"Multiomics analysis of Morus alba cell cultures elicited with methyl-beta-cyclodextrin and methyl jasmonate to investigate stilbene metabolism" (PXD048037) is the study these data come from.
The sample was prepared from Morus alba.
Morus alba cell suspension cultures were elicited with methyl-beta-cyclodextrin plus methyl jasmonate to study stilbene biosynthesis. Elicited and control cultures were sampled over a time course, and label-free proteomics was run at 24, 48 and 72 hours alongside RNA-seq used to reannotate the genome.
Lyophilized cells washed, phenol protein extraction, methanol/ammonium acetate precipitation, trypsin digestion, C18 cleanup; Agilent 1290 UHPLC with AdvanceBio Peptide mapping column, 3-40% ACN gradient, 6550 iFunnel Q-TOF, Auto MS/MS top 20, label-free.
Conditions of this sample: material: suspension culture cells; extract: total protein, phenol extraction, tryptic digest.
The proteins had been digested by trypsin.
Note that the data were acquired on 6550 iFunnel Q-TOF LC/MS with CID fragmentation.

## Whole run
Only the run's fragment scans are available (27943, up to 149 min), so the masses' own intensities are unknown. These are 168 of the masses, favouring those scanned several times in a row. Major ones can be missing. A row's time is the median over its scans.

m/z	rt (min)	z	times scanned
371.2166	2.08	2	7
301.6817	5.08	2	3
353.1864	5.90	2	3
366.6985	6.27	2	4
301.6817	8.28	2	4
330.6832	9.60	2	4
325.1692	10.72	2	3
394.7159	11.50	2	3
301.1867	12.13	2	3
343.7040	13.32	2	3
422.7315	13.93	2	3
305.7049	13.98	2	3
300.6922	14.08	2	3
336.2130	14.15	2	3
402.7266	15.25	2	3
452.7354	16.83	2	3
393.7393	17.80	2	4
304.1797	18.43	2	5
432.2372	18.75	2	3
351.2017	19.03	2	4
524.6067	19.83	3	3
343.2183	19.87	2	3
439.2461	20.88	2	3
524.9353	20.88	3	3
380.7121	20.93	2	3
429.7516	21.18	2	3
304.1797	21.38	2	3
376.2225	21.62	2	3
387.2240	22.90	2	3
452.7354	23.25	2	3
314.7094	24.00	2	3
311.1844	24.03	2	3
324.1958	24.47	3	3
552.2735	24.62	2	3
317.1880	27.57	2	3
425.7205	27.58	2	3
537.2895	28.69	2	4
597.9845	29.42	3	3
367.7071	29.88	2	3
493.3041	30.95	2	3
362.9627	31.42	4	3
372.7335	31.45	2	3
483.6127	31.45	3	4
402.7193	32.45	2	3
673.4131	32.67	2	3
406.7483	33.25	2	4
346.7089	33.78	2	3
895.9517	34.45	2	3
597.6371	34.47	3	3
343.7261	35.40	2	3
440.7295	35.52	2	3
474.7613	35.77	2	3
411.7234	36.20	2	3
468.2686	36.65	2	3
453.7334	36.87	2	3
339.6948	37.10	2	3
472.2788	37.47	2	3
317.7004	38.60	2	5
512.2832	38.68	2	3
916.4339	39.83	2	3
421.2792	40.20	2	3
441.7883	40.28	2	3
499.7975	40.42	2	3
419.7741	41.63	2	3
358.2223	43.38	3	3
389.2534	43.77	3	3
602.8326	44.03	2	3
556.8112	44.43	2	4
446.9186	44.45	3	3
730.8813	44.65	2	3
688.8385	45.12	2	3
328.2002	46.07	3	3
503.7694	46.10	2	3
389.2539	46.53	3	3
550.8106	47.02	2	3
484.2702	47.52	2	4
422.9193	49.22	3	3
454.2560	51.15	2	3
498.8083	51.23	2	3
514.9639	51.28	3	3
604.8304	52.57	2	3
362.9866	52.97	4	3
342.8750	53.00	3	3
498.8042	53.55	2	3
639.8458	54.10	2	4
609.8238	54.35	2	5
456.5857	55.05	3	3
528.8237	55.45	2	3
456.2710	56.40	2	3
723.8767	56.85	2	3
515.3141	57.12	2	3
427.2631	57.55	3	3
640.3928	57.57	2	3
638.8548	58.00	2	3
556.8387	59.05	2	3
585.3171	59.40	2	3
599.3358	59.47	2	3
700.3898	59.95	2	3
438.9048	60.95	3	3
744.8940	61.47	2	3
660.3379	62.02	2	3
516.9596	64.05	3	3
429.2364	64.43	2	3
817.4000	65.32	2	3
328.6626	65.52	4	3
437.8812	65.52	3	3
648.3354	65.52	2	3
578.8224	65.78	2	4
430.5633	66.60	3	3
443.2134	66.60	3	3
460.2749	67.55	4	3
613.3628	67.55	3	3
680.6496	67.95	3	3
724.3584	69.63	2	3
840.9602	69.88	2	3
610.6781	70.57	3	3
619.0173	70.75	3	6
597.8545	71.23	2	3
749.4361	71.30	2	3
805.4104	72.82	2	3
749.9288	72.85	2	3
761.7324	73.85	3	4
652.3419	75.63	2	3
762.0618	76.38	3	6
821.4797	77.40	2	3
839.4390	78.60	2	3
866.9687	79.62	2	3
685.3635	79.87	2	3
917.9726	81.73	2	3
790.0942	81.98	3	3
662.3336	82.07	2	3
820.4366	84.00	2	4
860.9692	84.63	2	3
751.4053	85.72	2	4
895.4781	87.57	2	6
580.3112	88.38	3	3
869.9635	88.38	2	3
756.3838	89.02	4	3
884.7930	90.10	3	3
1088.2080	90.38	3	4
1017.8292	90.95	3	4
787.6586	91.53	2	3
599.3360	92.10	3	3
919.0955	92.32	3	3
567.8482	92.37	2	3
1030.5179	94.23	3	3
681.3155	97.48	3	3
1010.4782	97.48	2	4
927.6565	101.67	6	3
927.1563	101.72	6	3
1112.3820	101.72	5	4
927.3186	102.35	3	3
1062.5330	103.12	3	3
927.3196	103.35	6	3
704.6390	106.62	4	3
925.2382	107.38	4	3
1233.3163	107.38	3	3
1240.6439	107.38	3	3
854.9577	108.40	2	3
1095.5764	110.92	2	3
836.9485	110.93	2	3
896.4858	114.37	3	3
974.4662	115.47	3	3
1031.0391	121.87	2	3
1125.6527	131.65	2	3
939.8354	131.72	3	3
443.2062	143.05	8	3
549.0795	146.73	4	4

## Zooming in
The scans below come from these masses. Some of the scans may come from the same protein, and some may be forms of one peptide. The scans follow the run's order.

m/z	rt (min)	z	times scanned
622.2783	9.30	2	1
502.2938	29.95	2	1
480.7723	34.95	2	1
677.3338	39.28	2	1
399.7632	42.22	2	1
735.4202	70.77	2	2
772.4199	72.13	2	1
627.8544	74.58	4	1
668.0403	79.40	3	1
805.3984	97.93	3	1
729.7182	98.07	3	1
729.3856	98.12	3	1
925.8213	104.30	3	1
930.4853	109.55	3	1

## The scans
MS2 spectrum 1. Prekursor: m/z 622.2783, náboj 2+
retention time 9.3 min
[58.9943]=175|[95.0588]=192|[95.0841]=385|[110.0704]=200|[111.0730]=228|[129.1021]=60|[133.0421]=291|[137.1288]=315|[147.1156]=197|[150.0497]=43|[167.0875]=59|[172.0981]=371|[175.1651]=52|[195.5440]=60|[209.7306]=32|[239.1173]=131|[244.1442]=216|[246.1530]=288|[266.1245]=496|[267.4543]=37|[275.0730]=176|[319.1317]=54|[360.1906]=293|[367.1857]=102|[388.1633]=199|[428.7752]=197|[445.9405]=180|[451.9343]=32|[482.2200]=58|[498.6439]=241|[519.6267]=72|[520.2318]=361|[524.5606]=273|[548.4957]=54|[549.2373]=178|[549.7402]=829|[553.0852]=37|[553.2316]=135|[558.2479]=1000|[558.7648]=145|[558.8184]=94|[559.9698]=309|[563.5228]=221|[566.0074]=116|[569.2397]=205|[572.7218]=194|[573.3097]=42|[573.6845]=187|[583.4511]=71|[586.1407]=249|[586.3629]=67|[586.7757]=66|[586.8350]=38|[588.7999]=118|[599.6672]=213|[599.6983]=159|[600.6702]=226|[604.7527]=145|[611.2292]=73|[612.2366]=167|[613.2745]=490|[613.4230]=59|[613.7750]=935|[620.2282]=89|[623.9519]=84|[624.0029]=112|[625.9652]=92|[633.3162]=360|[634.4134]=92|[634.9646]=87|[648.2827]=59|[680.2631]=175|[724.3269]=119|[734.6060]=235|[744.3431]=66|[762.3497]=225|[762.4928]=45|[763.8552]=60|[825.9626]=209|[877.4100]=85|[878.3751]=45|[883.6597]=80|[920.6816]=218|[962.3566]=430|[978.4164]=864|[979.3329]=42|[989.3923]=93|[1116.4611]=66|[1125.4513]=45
First choice: AGHTDELC[Carbamidomethyl]NAR (0.98)
Protein: acetyl-CoA C-acyltransferase (L484_017921, W9RJR4, Morus notabilis)
Matched peaks:
- 110.0704: Imm-H
- 133.0421: Imm-C(cam)
- 246.1530: y(2)
- 266.1245: b(3)
- 388.1633: int. LC[Carbamidomethyl]N
- 520.2318: y(4)
- 549.2373: y(9)-H2O²⁺
- 549.7402: y(9)-NH3²⁺
- 558.2479: y(9)²⁺
- 613.2745: parent-H2O²⁺
- 613.7750: parent-NH3²⁺
- 633.3162: y(5)
- 724.3269: b(7)
- 744.3431: y(6)-H2O
- 762.3497: y(6)
- 978.4164: y(8)

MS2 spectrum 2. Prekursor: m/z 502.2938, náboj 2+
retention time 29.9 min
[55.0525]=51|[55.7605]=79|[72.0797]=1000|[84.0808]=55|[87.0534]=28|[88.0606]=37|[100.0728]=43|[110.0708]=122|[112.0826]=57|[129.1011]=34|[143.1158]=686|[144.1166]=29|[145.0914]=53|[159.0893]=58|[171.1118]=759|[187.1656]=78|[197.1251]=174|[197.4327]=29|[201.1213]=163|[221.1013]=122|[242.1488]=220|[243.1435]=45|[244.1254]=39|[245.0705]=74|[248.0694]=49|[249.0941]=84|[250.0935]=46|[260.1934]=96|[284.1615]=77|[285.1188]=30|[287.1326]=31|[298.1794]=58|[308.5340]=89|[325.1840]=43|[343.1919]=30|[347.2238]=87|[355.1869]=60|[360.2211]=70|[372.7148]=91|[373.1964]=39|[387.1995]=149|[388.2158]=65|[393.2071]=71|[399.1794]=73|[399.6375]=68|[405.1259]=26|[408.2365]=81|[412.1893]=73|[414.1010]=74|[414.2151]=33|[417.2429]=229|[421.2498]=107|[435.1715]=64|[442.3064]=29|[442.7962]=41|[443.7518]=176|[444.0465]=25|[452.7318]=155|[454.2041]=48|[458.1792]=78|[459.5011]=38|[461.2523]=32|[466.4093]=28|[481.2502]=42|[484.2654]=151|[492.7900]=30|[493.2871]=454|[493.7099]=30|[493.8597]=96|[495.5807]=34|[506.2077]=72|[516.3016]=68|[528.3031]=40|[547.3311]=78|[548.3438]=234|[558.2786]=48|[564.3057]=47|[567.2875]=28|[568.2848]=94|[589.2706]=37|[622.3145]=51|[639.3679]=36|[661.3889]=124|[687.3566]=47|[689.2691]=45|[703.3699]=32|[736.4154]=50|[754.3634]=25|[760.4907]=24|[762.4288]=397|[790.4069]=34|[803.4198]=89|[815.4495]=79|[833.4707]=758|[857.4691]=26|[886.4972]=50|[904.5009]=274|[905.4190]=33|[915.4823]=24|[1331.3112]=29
First choice: VAATNSLLSK (0.99)
Protein: acetyl-CoA C-acyltransferase (L484_017921, W9RJR4, Morus notabilis)
Matched peaks:
- 72.0797: Imm-V
- 84.0808: Imm-K-NH3
- 87.0534: Imm-N
- 129.1011: y(1)-H2O
- 143.1158: a(2)
- 171.1118: b(2)
- 201.1213: int. SL
- 242.1488: b(3)
- 287.1326: int. ATN
- 325.1840: b(4)-H2O
- 343.1919: b(4)
- 347.2238: y(3)
- 372.7148: y(7)-H2O²⁺
- 408.2365: y(8)-H2O²⁺
- 417.2429: y(8)²⁺
- 442.3064: y(4)-H2O
- 443.7518: y(9)-H2O²⁺
- 493.2871: parent-H2O²⁺
- 661.3889: y(6)
- 762.4288: y(7)
- 815.4495: y(8)-H2O
- 833.4707: y(8)
- 857.4691: b(9)
- 886.4972: y(9)-H2O
- 904.5009: y(9)

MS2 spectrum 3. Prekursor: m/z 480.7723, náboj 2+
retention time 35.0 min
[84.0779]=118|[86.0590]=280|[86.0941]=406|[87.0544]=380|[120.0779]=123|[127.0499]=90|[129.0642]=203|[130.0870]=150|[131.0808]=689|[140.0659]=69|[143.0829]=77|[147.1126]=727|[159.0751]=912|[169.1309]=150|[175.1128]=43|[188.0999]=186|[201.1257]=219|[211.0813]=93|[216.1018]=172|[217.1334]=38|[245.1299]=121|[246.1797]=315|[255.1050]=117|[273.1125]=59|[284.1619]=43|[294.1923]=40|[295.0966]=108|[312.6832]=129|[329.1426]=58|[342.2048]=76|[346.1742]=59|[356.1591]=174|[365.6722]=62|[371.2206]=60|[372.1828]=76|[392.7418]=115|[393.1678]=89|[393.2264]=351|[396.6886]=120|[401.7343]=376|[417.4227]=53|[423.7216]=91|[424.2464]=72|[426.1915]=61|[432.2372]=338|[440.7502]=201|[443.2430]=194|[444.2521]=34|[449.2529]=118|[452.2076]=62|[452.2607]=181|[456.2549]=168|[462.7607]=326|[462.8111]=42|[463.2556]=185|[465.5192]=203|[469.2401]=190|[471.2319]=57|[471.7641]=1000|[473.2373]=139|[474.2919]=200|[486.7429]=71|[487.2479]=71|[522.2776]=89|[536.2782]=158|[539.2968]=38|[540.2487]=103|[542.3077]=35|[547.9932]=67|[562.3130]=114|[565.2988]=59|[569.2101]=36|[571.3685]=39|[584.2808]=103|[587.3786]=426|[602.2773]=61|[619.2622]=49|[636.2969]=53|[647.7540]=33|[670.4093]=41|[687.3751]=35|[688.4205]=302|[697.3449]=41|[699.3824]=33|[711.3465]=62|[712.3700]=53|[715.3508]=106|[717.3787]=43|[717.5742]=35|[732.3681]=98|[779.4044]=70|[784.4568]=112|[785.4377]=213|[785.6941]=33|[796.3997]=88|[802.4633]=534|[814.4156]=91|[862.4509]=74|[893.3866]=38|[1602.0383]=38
First choice: GTNTIDLVK (0.99)
Protein: a variant or close relative of 5-methyltetrahydropteroyltriglutamate--homocysteine S-methyltransferase (L484_009365, W9R640, Morus notabilis)
Matched peaks:
- 86.0941: Imm-L/I
- 87.0544: Imm-N
- 130.0870: y(1)-NH3
- 131.0808: a(2)
- 147.1126: y(1)
- 159.0751: b(2)
- 246.1797: y(2)
- 255.1050: b(3)-H2O
- 294.1923: y(5)²⁺
- 356.1591: b(4)-H2O
- 393.2264: y(7)-NH3²⁺
- 401.7343: y(7)²⁺
- 452.2607: y(8)²⁺
- 469.2401: b(5)-H2O
- 471.7641: parent-H2O²⁺
- 474.2919: y(4)
- 487.2479: b(5)
- 587.3786: y(5)
- 602.2773: b(6)
- 670.4093: y(6)-H2O
- 688.4205: y(6)
- 697.3449: b(7)-H2O
- 715.3508: b(7)
- 784.4568: y(7)-H2O
- 785.4377: y(7)-NH3
- 802.4633: y(7)
- 814.4156: b(8)

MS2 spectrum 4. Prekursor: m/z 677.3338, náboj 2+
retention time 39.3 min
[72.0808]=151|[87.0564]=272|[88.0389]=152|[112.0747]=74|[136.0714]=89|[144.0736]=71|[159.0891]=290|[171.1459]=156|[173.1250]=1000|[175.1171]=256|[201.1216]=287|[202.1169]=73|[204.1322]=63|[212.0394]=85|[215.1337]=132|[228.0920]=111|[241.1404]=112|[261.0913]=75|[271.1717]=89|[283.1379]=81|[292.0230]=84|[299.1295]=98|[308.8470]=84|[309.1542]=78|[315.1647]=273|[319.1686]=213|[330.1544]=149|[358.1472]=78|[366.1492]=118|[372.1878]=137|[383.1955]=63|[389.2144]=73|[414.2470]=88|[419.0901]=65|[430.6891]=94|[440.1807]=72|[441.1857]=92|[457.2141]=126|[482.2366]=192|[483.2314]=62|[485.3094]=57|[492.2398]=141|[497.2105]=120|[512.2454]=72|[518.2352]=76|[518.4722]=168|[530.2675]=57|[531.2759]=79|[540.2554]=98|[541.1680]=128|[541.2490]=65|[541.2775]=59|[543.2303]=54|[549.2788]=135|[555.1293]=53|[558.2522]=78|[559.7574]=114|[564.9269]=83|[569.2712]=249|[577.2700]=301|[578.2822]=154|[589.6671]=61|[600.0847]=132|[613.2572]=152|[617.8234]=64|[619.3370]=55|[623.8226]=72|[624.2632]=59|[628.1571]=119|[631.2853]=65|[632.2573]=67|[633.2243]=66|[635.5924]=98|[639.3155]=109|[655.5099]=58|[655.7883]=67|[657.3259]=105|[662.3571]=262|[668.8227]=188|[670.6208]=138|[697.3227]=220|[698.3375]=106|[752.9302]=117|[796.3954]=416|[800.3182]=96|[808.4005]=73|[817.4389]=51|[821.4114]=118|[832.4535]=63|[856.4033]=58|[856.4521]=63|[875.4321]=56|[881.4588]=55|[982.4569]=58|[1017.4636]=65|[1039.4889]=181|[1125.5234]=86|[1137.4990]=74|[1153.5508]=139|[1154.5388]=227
First choice: TVNGWVQSYGSR (0.99)
Protein: 5-methyltetrahydropteroyltriglutamate--homocysteine S-methyltransferase (L484_009365, W9R640, Morus notabilis)
Matched peaks:
- 72.0808: Imm-V
- 159.0891: Imm-W
- 173.1250: a(2)
- 175.1171: y(1)
- 201.1216: b(2)
- 315.1647: b(3)
- 319.1686: y(3)
- 358.1472: int. NGW
- 372.1878: b(4)
- 457.2141: int. VNGW
- 482.2366: y(4)
- 483.2314: y(8)-NH3²⁺
- 540.2554: b(5)-H2O
- 541.2490: b(5)-NH3
- 569.2712: y(5)
- 577.2700: y(10)²⁺
- 639.3155: b(6)-H2O
- 657.3259: b(6)
- 668.8227: parent-NH3²⁺
- 697.3227: y(6)
- 796.3954: y(7)
- 982.4569: y(8)
- 1017.4636: b(9)-H2O
- 1039.4889: y(9)
- 1153.5508: y(10)

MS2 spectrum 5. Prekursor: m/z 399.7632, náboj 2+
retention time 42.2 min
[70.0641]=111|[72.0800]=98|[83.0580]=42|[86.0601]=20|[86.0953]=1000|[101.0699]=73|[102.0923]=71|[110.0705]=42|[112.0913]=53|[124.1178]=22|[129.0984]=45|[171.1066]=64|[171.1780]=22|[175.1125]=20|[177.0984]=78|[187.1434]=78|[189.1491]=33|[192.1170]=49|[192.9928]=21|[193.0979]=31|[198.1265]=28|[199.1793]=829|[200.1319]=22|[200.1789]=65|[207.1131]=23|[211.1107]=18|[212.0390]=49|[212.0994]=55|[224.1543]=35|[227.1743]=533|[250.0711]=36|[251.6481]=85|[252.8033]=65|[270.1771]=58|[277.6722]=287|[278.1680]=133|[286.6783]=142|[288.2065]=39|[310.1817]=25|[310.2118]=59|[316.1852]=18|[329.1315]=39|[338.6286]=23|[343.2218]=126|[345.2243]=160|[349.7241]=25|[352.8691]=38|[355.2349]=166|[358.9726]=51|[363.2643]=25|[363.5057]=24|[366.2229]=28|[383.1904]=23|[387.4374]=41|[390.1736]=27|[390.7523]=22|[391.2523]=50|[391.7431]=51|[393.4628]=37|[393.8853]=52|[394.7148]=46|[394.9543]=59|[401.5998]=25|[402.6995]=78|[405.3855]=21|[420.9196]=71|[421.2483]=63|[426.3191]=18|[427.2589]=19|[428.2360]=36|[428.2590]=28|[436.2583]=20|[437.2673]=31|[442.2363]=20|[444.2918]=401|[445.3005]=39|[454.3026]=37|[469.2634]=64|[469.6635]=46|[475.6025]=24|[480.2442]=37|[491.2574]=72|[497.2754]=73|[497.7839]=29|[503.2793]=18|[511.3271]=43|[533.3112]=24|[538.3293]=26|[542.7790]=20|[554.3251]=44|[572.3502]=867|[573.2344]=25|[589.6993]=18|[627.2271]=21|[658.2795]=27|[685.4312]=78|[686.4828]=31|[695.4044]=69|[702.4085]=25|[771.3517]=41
First choice: LLQVGIR (0.95)
Protein: arginase (L484_025588, W9RJ66, Morus notabilis)
Matched peaks:
- 72.0800: Imm-V
- 86.0953: Imm-L/I
- 101.0699: Imm-Q
- 199.1793: a(2)
- 227.1743: b(2)
- 278.1680: y(5)-NH3²⁺
- 286.6783: y(5)²⁺
- 288.2065: y(2)
- 343.2218: y(6)²⁺
- 345.2243: y(3)
- 355.2349: b(3)
- 390.7523: parent-H2O²⁺
- 391.2523: parent-NH3²⁺
- 427.2589: y(4)-NH3
- 437.2673: b(4)-NH3
- 444.2918: y(4)
- 454.3026: b(4)
- 511.3271: b(5)
- 572.3502: y(5)
- 685.4312: y(6)

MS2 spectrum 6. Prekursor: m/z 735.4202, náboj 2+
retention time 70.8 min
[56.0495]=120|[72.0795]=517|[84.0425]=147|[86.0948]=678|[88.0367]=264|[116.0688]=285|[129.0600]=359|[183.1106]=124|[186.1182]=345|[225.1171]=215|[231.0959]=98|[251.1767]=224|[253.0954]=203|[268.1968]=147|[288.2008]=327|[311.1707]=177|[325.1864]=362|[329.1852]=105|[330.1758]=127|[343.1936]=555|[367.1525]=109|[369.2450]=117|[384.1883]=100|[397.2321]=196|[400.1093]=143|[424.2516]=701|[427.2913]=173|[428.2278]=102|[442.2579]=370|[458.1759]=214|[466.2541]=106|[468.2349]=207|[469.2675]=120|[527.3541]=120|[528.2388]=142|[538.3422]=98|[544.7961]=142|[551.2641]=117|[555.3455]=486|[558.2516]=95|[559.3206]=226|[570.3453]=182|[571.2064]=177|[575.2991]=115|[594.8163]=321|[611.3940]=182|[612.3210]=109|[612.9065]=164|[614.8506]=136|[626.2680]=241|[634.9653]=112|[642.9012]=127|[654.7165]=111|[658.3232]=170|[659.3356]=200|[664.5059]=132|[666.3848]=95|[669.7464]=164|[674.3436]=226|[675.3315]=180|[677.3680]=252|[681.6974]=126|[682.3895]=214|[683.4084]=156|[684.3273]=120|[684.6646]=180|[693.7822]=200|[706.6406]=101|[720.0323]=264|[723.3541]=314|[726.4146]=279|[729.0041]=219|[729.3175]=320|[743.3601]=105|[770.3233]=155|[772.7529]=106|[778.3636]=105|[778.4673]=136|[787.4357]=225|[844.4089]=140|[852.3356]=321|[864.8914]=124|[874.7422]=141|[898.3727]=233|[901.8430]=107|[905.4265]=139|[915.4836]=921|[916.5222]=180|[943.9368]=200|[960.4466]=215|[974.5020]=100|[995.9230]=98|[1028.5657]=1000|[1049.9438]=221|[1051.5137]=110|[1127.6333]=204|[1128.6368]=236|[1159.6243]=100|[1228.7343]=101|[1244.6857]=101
First choice: AGITVIQIDEAALR (0.99)
Protein: 5-methyltetrahydropteroyltriglutamate--homocysteine S-methyltransferase (L484_009365, W9R640, Morus notabilis)
Matched peaks:
- 72.0795: Imm-V
- 84.0425: Imm-E-H2O
- 86.0948: Imm-L/I
- 288.2008: y(2)
- 325.1864: b(4)-H2O
- 343.1936: b(4)
- 424.2516: b(5)-H2O
- 427.2913: int. ITVI
- 442.2579: b(5)
- 527.3541: a(6)
- 555.3455: b(6)
- 559.3206: y(5)
- 614.8506: y(11)²⁺
- 666.3848: b(7)-NH3
- 674.3436: y(6)
- 683.4084: b(7)
- 726.4146: parent-H2O²⁺
- 778.4673: b(8)-H2O
- 787.4357: y(7)
- 915.4836: y(8)
- 1028.5657: y(9)
- 1127.6333: y(10)
- 1128.6368: y(10) iso1

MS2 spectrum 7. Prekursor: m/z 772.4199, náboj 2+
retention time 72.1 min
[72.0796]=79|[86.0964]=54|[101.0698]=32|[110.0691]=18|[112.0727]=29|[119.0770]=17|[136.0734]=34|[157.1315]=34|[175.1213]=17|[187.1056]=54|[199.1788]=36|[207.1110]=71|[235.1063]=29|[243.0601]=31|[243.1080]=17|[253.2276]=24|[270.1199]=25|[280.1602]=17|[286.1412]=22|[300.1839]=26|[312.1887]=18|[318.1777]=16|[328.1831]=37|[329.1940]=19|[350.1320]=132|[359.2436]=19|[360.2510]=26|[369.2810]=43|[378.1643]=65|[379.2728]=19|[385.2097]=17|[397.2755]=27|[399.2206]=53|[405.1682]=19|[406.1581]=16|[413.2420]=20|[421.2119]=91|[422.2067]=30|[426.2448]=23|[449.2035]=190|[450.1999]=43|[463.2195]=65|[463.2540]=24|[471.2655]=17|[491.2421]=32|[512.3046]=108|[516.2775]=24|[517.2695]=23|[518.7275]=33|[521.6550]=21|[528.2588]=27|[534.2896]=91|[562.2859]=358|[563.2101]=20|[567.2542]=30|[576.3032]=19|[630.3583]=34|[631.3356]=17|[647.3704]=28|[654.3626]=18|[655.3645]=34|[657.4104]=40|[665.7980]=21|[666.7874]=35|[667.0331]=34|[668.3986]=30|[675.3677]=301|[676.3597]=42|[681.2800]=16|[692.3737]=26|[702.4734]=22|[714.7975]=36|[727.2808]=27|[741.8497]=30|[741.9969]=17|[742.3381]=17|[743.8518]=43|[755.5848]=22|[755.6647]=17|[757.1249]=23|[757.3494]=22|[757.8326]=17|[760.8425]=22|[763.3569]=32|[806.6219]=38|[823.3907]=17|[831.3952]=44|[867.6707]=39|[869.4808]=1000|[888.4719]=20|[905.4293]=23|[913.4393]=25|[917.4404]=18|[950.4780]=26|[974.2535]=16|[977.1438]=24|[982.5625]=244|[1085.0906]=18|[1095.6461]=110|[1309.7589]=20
First choice: AYDVLIPDQGIALR (0.90)
Protein: thioredoxin-dependent peroxiredoxin (L484_018842, W9S0A5, Morus notabilis)
Matched peaks:
- 72.0796: Imm-V
- 86.0964: Imm-L/I
- 101.0698: Imm-Q
- 136.0734: Imm-Y
- 175.1213: y(1)
- 207.1110: a(2)
- 235.1063: b(2)
- 328.1831: int. DVL
- 350.1320: b(3)
- 359.2436: y(3)
- 378.1643: int. YDV
- 426.2448: y(8)-H2O²⁺
- 449.2035: b(4)
- 534.2896: a(5)
- 562.2859: b(5)
- 647.3704: a(6)
- 655.3645: y(12)²⁺
- 657.4104: y(6)
- 675.3677: b(6)
- 869.4808: y(8)
- 982.5625: y(9)
- 1095.6461: y(10)
- 1309.7589: y(12)

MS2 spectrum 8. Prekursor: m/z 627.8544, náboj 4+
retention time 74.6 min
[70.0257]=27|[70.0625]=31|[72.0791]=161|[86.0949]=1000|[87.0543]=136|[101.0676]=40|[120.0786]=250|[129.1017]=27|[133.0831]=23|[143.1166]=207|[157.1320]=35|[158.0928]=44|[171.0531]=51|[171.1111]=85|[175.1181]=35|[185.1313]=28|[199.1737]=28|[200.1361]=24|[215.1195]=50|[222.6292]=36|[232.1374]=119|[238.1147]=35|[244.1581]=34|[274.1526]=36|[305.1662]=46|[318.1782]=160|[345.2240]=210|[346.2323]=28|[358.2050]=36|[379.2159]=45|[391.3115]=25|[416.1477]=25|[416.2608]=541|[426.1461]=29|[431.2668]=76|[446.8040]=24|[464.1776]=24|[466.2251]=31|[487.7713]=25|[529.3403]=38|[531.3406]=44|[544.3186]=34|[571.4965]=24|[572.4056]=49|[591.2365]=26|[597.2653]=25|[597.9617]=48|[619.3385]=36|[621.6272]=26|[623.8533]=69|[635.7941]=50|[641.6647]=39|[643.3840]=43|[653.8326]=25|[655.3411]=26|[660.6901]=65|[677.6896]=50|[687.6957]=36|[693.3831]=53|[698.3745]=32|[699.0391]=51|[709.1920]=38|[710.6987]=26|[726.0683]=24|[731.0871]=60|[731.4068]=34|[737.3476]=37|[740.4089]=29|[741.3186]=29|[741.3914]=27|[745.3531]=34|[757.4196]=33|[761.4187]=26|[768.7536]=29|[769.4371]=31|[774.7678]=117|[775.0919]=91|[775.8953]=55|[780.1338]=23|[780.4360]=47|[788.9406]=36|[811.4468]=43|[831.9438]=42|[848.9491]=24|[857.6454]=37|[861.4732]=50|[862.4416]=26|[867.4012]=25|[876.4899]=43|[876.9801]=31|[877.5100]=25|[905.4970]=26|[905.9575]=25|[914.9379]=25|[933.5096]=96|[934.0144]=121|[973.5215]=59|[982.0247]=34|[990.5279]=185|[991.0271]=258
First choice: GLFIIDKE[Methyl]GVIQHSTVNNLAIGR (0.55); GLFIID[Methyl]KEGVIQHSTVNNLAIGR (0.25); none of these (0.20)
Protein: thioredoxin-dependent peroxiredoxin (L484_018842, W9S0A5, Morus notabilis), if the peptide is right
Matched peaks, assuming the first:
- 72.0791: Imm-V
- 86.0949: Imm-L/I
- 87.0543: Imm-N
- 120.0786: Imm-F
- 143.1166: a(2)
- 158.0928: y(1)-NH3
- 171.1111: b(2)
- 175.1181: y(1)
- 232.1374: y(2)
- 318.1782: b(3)
- 345.2240: y(3)
- 379.2159: y(7)²⁺
- 416.2608: y(4)
- 431.2668: b(4)
- 529.3403: y(5)
- 643.3840: y(6)
- 655.3411: y(12)²⁺
- 660.6901: b(18)³⁺
- 693.3831: y(19)³⁺
- 698.3745: b(19)³⁺
- 731.0871: y(20)³⁺
- 740.4089: y(7)-NH3
- 757.4196: y(7)
- 761.4187: y(14)²⁺
- 861.4732: y(16)²⁺
- 876.4899: b(16)²⁺
- 933.5096: b(17)²⁺
- 934.0144: b(17)²⁺ iso1
- 982.0247: b(18)-NH3²⁺
- 990.5279: b(18)²⁺
- 991.0271: b(18)²⁺ iso1

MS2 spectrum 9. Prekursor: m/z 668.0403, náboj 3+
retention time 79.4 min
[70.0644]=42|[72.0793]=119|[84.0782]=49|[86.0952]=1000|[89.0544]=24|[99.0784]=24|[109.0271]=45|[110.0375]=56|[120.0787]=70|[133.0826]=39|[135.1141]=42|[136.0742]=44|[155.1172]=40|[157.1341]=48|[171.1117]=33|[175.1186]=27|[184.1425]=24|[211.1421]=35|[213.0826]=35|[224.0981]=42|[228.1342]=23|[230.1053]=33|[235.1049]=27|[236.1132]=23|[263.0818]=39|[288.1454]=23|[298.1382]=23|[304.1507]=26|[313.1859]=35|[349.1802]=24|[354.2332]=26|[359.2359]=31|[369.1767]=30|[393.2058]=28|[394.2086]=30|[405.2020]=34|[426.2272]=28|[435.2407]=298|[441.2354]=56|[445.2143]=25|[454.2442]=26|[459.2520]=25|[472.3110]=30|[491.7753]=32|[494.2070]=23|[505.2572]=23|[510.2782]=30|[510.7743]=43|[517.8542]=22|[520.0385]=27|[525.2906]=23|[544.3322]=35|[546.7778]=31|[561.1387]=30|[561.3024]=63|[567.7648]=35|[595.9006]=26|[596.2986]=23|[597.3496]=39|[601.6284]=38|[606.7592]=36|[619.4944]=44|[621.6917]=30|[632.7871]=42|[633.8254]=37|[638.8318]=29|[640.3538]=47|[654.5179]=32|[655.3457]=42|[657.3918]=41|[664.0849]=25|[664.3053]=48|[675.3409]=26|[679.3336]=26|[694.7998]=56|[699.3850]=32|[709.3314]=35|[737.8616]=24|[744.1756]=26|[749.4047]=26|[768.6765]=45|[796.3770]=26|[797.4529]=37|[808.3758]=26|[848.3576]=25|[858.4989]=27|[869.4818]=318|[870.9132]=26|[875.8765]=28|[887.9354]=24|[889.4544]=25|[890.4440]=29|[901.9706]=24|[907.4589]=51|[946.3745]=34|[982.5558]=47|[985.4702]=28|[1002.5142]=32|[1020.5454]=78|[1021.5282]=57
First choice: SISK[Carbamyl]AYDVLIPDQGIALR (0.30); [Carbamyl]-SISKAYDVLIPDQGIALR (0.05); none of these (0.65)
Protein: thioredoxin-dependent peroxiredoxin (L484_018842, W9S0A5, Morus notabilis), if the peptide is right
Matched peaks, assuming the first:
- 70.0644: Imm-P
- 72.0793: Imm-V
- 86.0952: Imm-L/I
- 136.0742: Imm-Y
- 171.1117: int. GI
- 175.1186: y(1)
- 211.1421: int. IP
- 235.1049: int. AY
- 359.2359: y(3)
- 435.2407: y(8)²⁺
- 441.2354: b(4)-H2O
- 445.2143: b(8)-H2O²⁺
- 459.2520: b(4)
- 472.3110: y(4)
- 491.7753: y(9)²⁺
- 510.7743: b(9)²⁺
- 657.3918: y(6)
- 675.3409: b(6)-H2O
- 808.3758: b(7)
- 869.4818: y(8)
- 889.4544: b(8)-H2O
- 907.4589: b(8)
- 982.5558: y(9)
- 1002.5142: b(9)-H2O
- 1020.5454: b(9)

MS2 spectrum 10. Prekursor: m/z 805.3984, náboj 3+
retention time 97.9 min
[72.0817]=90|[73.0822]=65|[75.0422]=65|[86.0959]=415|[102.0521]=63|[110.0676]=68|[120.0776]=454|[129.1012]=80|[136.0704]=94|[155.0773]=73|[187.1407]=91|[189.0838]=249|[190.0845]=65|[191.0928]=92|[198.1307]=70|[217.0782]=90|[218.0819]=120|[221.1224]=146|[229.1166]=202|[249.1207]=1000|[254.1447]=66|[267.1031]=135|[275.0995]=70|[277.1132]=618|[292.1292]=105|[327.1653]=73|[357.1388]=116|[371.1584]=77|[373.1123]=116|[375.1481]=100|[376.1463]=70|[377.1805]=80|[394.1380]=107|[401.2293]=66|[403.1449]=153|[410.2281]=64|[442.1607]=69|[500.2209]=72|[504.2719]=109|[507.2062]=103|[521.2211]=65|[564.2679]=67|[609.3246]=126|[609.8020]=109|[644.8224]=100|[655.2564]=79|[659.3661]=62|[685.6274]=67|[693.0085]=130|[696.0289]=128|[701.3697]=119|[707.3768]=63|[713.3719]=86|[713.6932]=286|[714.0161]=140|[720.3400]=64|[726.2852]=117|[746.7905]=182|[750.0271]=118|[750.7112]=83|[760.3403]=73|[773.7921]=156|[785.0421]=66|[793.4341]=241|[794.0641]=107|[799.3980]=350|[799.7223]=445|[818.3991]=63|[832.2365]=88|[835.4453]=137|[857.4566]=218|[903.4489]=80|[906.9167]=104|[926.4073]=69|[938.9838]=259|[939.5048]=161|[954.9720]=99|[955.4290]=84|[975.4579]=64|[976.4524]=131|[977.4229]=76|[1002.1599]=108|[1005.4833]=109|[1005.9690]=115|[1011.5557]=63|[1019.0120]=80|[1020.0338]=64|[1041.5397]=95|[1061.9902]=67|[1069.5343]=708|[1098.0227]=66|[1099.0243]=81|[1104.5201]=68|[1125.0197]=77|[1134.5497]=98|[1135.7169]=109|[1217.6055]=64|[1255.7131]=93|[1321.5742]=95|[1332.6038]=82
First choice: FETC[Carbamidomethyl]YQIALAIKDEVEDLEK (0.99)
Protein: 5-methyltetrahydropteroyltriglutamate--homocysteine S-methyltransferase (L484_009365, W9R640, Morus notabilis)
Matched peaks:
- 72.0817: Imm-V
- 86.0959: Imm-L/I
- 120.0776: Imm-F
- 129.1012: y(1)-H2O
- 249.1207: a(2)
- 277.1132: b(2)
- 504.2719: y(4)
- 609.3246: y(10)²⁺
- 644.8224: y(11)²⁺
- 701.3697: y(12)²⁺
- 793.4341: y(14)²⁺
- 799.3980: parent-H2O³⁺
- 799.7223: parent-NH3³⁺
- 857.4566: y(15)²⁺
- 938.9838: y(16)²⁺
- 976.4524: y(8)
- 1019.0120: y(17)²⁺
- 1069.5343: y(18)²⁺
- 1104.5201: y(9)
- 1134.5497: b(19)²⁺
- 1217.6055: y(10)

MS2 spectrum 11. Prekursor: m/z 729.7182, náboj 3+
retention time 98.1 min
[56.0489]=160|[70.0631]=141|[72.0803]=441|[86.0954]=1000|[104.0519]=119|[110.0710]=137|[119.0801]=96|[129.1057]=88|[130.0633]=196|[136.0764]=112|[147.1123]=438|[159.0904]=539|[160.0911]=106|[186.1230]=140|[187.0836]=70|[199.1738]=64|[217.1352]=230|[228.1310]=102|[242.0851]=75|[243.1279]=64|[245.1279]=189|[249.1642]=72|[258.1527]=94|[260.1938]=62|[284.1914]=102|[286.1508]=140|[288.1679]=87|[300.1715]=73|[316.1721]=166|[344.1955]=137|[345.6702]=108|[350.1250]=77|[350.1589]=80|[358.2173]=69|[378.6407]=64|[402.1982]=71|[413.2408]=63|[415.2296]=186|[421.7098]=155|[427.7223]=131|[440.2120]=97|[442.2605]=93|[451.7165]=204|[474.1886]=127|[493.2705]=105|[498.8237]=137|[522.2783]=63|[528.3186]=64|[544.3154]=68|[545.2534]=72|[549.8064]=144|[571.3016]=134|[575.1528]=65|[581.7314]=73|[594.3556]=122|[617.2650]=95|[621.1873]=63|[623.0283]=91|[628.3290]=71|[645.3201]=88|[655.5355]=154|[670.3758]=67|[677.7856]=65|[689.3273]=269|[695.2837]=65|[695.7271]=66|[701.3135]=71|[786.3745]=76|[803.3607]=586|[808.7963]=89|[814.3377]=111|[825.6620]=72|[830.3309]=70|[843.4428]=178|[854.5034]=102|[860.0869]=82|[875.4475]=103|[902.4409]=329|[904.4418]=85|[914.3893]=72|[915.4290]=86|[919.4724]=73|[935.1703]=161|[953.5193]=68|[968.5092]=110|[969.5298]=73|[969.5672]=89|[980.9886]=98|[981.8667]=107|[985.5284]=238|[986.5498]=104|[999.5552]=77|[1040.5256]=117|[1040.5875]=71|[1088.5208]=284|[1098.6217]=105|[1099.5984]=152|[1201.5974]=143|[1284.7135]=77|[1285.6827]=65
First choice: MLAVLETNILWVNPN[Deamidated]C[Carbamidomethyl]GLK isolated at M+1 (0.85); none of these (0.15)
Protein: a variant or close relative of 5-methyltetrahydropteroyltriglutamate--homocysteine S-methyltransferase (L484_009365, W9R640, Morus notabilis)
Matched peaks:
- 70.0631: Imm-P
- 72.0803: Imm-V
- 86.0954: Imm-L/I
- 104.0519: Imm-M
- 147.1123: y(1)
- 159.0904: Imm-W
- 217.1352: a(2)
- 228.1310: int. NI
- 245.1279: b(2)
- 260.1938: y(2)
- 300.1715: int. LW
- 316.1721: b(3)
- 413.2408: int. AVLE
- 415.2296: b(4)
- 442.2605: int. TNIL
- 451.7165: y(8)²⁺
- 528.3186: b(5)
- 689.3273: y(6)
- 803.3607: y(7)
- 902.4409: y(8)
- 968.5092: b(9)-NH3
- 985.5284: b(9)
- 1088.5208: y(9)
- 1098.6217: b(10)
- 1201.5974: y(10)
- 1284.7135: b(11)

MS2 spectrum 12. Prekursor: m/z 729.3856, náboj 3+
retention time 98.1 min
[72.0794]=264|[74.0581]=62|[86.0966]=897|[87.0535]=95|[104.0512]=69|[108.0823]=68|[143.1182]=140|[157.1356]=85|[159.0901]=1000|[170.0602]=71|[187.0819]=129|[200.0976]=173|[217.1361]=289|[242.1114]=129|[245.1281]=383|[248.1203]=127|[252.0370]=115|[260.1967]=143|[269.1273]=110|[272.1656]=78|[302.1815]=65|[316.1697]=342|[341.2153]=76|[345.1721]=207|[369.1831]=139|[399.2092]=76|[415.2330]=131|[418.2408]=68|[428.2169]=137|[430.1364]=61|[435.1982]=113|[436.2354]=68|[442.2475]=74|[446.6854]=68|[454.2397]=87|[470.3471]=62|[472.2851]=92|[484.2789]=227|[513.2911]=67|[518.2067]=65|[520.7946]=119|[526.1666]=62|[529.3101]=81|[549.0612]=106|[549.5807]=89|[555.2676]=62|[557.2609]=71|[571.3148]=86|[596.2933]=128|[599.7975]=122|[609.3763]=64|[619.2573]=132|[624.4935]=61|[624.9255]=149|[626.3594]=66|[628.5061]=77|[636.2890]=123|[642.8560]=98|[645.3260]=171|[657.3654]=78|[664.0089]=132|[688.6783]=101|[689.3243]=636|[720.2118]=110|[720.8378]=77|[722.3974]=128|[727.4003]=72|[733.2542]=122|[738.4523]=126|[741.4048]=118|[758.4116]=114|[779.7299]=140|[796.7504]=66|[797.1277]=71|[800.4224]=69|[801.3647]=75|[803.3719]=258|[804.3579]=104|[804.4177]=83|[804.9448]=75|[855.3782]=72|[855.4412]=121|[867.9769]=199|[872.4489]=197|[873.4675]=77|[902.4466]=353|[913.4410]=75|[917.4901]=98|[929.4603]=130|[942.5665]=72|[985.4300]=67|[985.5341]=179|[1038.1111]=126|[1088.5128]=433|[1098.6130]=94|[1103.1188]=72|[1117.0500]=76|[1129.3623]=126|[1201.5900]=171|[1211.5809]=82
First choice: MLAVLETNILWVNPN[Deamidated]C[Carbamidomethyl]GLK (0.95)
Protein: a variant or close relative of 5-methyltetrahydropteroyltriglutamate--homocysteine S-methyltransferase (L484_009365, W9R640, Morus notabilis)
Matched peaks:
- 72.0794: Imm-V
- 86.0966: Imm-L/I
- 87.0535: Imm-N
- 104.0512: Imm-M
- 159.0901: Imm-W
- 217.1361: a(2)
- 245.1281: b(2)
- 260.1967: y(2)
- 316.1697: b(3)
- 341.2153: int. NIL
- 345.1721: y(6)²⁺
- 415.2330: b(4)
- 430.1364: int. PN[Deamidated]C[Carbamidomethyl]G
- 657.3654: b(6)
- 689.3243: y(6)
- 758.4116: b(7)
- 803.3719: y(7)
- 855.4412: b(8)-NH3
- 872.4489: b(8)
- 902.4466: y(8)
- 985.5341: b(9)
- 1088.5128: y(9)
- 1098.6130: b(10)
- 1201.5900: y(10)

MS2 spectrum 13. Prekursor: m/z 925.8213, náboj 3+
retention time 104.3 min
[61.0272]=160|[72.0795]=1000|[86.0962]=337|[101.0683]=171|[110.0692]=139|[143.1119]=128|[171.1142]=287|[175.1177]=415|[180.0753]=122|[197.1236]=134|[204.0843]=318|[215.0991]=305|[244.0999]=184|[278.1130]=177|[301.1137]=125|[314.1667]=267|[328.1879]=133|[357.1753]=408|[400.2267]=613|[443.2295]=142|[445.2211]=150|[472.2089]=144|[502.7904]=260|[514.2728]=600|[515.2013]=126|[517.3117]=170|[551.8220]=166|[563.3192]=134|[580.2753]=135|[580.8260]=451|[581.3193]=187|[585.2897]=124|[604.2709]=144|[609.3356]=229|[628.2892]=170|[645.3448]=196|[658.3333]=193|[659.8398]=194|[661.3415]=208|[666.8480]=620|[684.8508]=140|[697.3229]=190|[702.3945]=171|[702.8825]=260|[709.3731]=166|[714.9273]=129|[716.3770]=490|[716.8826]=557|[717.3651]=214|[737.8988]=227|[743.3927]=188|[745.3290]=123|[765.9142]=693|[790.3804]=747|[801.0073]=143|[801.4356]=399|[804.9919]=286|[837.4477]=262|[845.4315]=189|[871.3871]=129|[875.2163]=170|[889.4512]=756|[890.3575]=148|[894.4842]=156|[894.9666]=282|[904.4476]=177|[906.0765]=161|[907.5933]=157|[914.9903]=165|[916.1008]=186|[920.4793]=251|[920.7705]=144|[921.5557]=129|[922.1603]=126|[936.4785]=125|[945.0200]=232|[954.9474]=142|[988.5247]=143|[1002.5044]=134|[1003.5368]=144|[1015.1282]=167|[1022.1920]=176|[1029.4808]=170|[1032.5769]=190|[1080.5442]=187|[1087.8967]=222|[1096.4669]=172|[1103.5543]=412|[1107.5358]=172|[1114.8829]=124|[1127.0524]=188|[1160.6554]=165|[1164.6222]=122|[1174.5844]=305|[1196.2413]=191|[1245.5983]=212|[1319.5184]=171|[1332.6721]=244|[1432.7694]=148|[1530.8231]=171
First choice: DVLNILHNLQGDVVAADVVEFNPQR (0.99)
Protein: arginase (L484_025588, W9RJ66, Morus notabilis)
Matched peaks:
- 72.0795: Imm-V
- 86.0962: Imm-L/I
- 110.0692: Imm-H
- 171.1142: int. VA
- 175.1177: y(1)
- 215.0991: b(2)
- 301.1137: int. QGD
- 328.1879: b(3)
- 357.1753: int. VAAD
- 400.2267: y(3)
- 445.2211: y(7)²⁺
- 514.2728: y(4)
- 580.8260: b(10)²⁺
- 609.3356: b(11)²⁺
- 658.3333: b(12)-NH3²⁺
- 661.3415: y(5)
- 666.8480: b(12)²⁺
- 716.3770: b(13)²⁺
- 716.8826: b(13)²⁺ iso1
- 765.9142: b(14)²⁺
- 790.3804: y(6)
- 801.4356: b(15)²⁺
- 889.4512: y(7)
- 894.4842: b(17)²⁺
- 920.4793: y(17)-NH3²⁺
- 988.5247: y(8)
- 1032.5769: b(9)
- 1103.5543: y(9)
- 1160.6554: b(10)
- 1174.5844: y(10)
- 1245.5983: y(11)
- 1332.6721: b(12)
- 1530.8231: b(14)

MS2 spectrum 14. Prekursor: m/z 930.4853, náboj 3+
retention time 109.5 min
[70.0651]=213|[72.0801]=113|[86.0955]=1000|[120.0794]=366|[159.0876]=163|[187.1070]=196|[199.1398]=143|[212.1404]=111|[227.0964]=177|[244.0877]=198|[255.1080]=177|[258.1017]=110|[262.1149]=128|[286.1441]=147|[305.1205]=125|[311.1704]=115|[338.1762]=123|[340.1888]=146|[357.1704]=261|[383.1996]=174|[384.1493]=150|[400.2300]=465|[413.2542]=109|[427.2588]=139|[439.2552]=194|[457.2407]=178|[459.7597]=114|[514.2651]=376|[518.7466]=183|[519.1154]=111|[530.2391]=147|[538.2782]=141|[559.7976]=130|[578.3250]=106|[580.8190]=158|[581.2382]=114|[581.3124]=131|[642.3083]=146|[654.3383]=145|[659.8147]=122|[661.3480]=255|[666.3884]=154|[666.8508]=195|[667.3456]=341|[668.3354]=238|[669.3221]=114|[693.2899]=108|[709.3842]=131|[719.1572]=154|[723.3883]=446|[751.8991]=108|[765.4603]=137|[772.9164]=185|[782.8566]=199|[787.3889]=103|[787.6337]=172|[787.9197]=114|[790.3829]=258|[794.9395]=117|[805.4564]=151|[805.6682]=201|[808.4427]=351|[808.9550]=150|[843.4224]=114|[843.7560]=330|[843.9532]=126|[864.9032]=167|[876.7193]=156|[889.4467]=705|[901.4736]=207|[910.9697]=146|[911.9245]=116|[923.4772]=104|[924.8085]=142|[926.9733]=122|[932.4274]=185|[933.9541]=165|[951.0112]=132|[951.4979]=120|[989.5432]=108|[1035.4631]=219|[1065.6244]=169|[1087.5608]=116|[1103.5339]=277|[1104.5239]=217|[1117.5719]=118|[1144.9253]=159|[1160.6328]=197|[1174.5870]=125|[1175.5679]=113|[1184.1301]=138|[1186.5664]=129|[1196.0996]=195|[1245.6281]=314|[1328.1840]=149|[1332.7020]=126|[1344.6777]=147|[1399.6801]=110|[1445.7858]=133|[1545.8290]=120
First choice: no confident match

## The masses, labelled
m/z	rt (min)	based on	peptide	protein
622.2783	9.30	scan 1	AGHTDELC[Carbamidomethyl]NAR	acetyl-CoA C-acyltransferase (W9RJR4)
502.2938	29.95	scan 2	VAATNSLLSK	acetyl-CoA C-acyltransferase (W9RJR4)
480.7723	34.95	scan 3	GTNTIDLVK	a variant or close relative of 5-methyltetrahydropteroyltriglutamate--homocysteine S-methyltransferase (W9R640)
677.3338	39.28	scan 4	TVNGWVQSYGSR	5-methyltetrahydropteroyltriglutamate--homocysteine S-methyltransferase (W9R640)
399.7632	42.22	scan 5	LLQVGIR	arginase (W9RJ66)
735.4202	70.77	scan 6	AGITVIQIDEAALR	5-methyltetrahydropteroyltriglutamate--homocysteine S-methyltransferase (W9R640)
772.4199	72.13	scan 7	AYDVLIPDQGIALR	thioredoxin-dependent peroxiredoxin (W9S0A5)
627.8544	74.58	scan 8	GLFIIDKE[Methyl]GVIQHSTVNNLAIGR (uncertain)	thioredoxin-dependent peroxiredoxin (W9S0A5), if the peptide is right
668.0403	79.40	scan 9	SISK[Carbamyl]AYDVLIPDQGIALR (only a guess)	thioredoxin-dependent peroxiredoxin (W9S0A5), if the peptide is right
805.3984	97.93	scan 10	FETC[Carbamidomethyl]YQIALAIKDEVEDLEK	5-methyltetrahydropteroyltriglutamate--homocysteine S-methyltransferase (W9R640)
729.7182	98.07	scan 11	MLAVLETNILWVNPN[Deamidated]C[Carbamidomethyl]GLK isolated at M+1	a variant or close relative of 5-methyltetrahydropteroyltriglutamate--homocysteine S-methyltransferase (W9R640)
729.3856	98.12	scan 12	MLAVLETNILWVNPN[Deamidated]C[Carbamidomethyl]GLK	a variant or close relative of 5-methyltetrahydropteroyltriglutamate--homocysteine S-methyltransferase (W9R640)
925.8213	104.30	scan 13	DVLNILHNLQGDVVAADVVEFNPQR	arginase (W9RJ66)
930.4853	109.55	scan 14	unlabelled	-

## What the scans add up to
- Scans 1 and 2: 2 peptides of acetyl-CoA C-acyltransferase (L484_017921, W9RJR4, Morus notabilis). These scans cover residues 441-461 of its 464 residues.
- Scans 3, 4, 6, 10, 11 and 12: 5 peptides of 5-methyltetrahydropteroyltriglutamate--homocysteine S-methyltransferase (L484_009365, W9R640, Morus notabilis) or of its close relatives.
- Scans 5 and 13: 2 peptides of arginase (L484_025588, W9RJ66, Morus notabilis). These scans cover residues 215-221 and 292-316 of its 340 residues.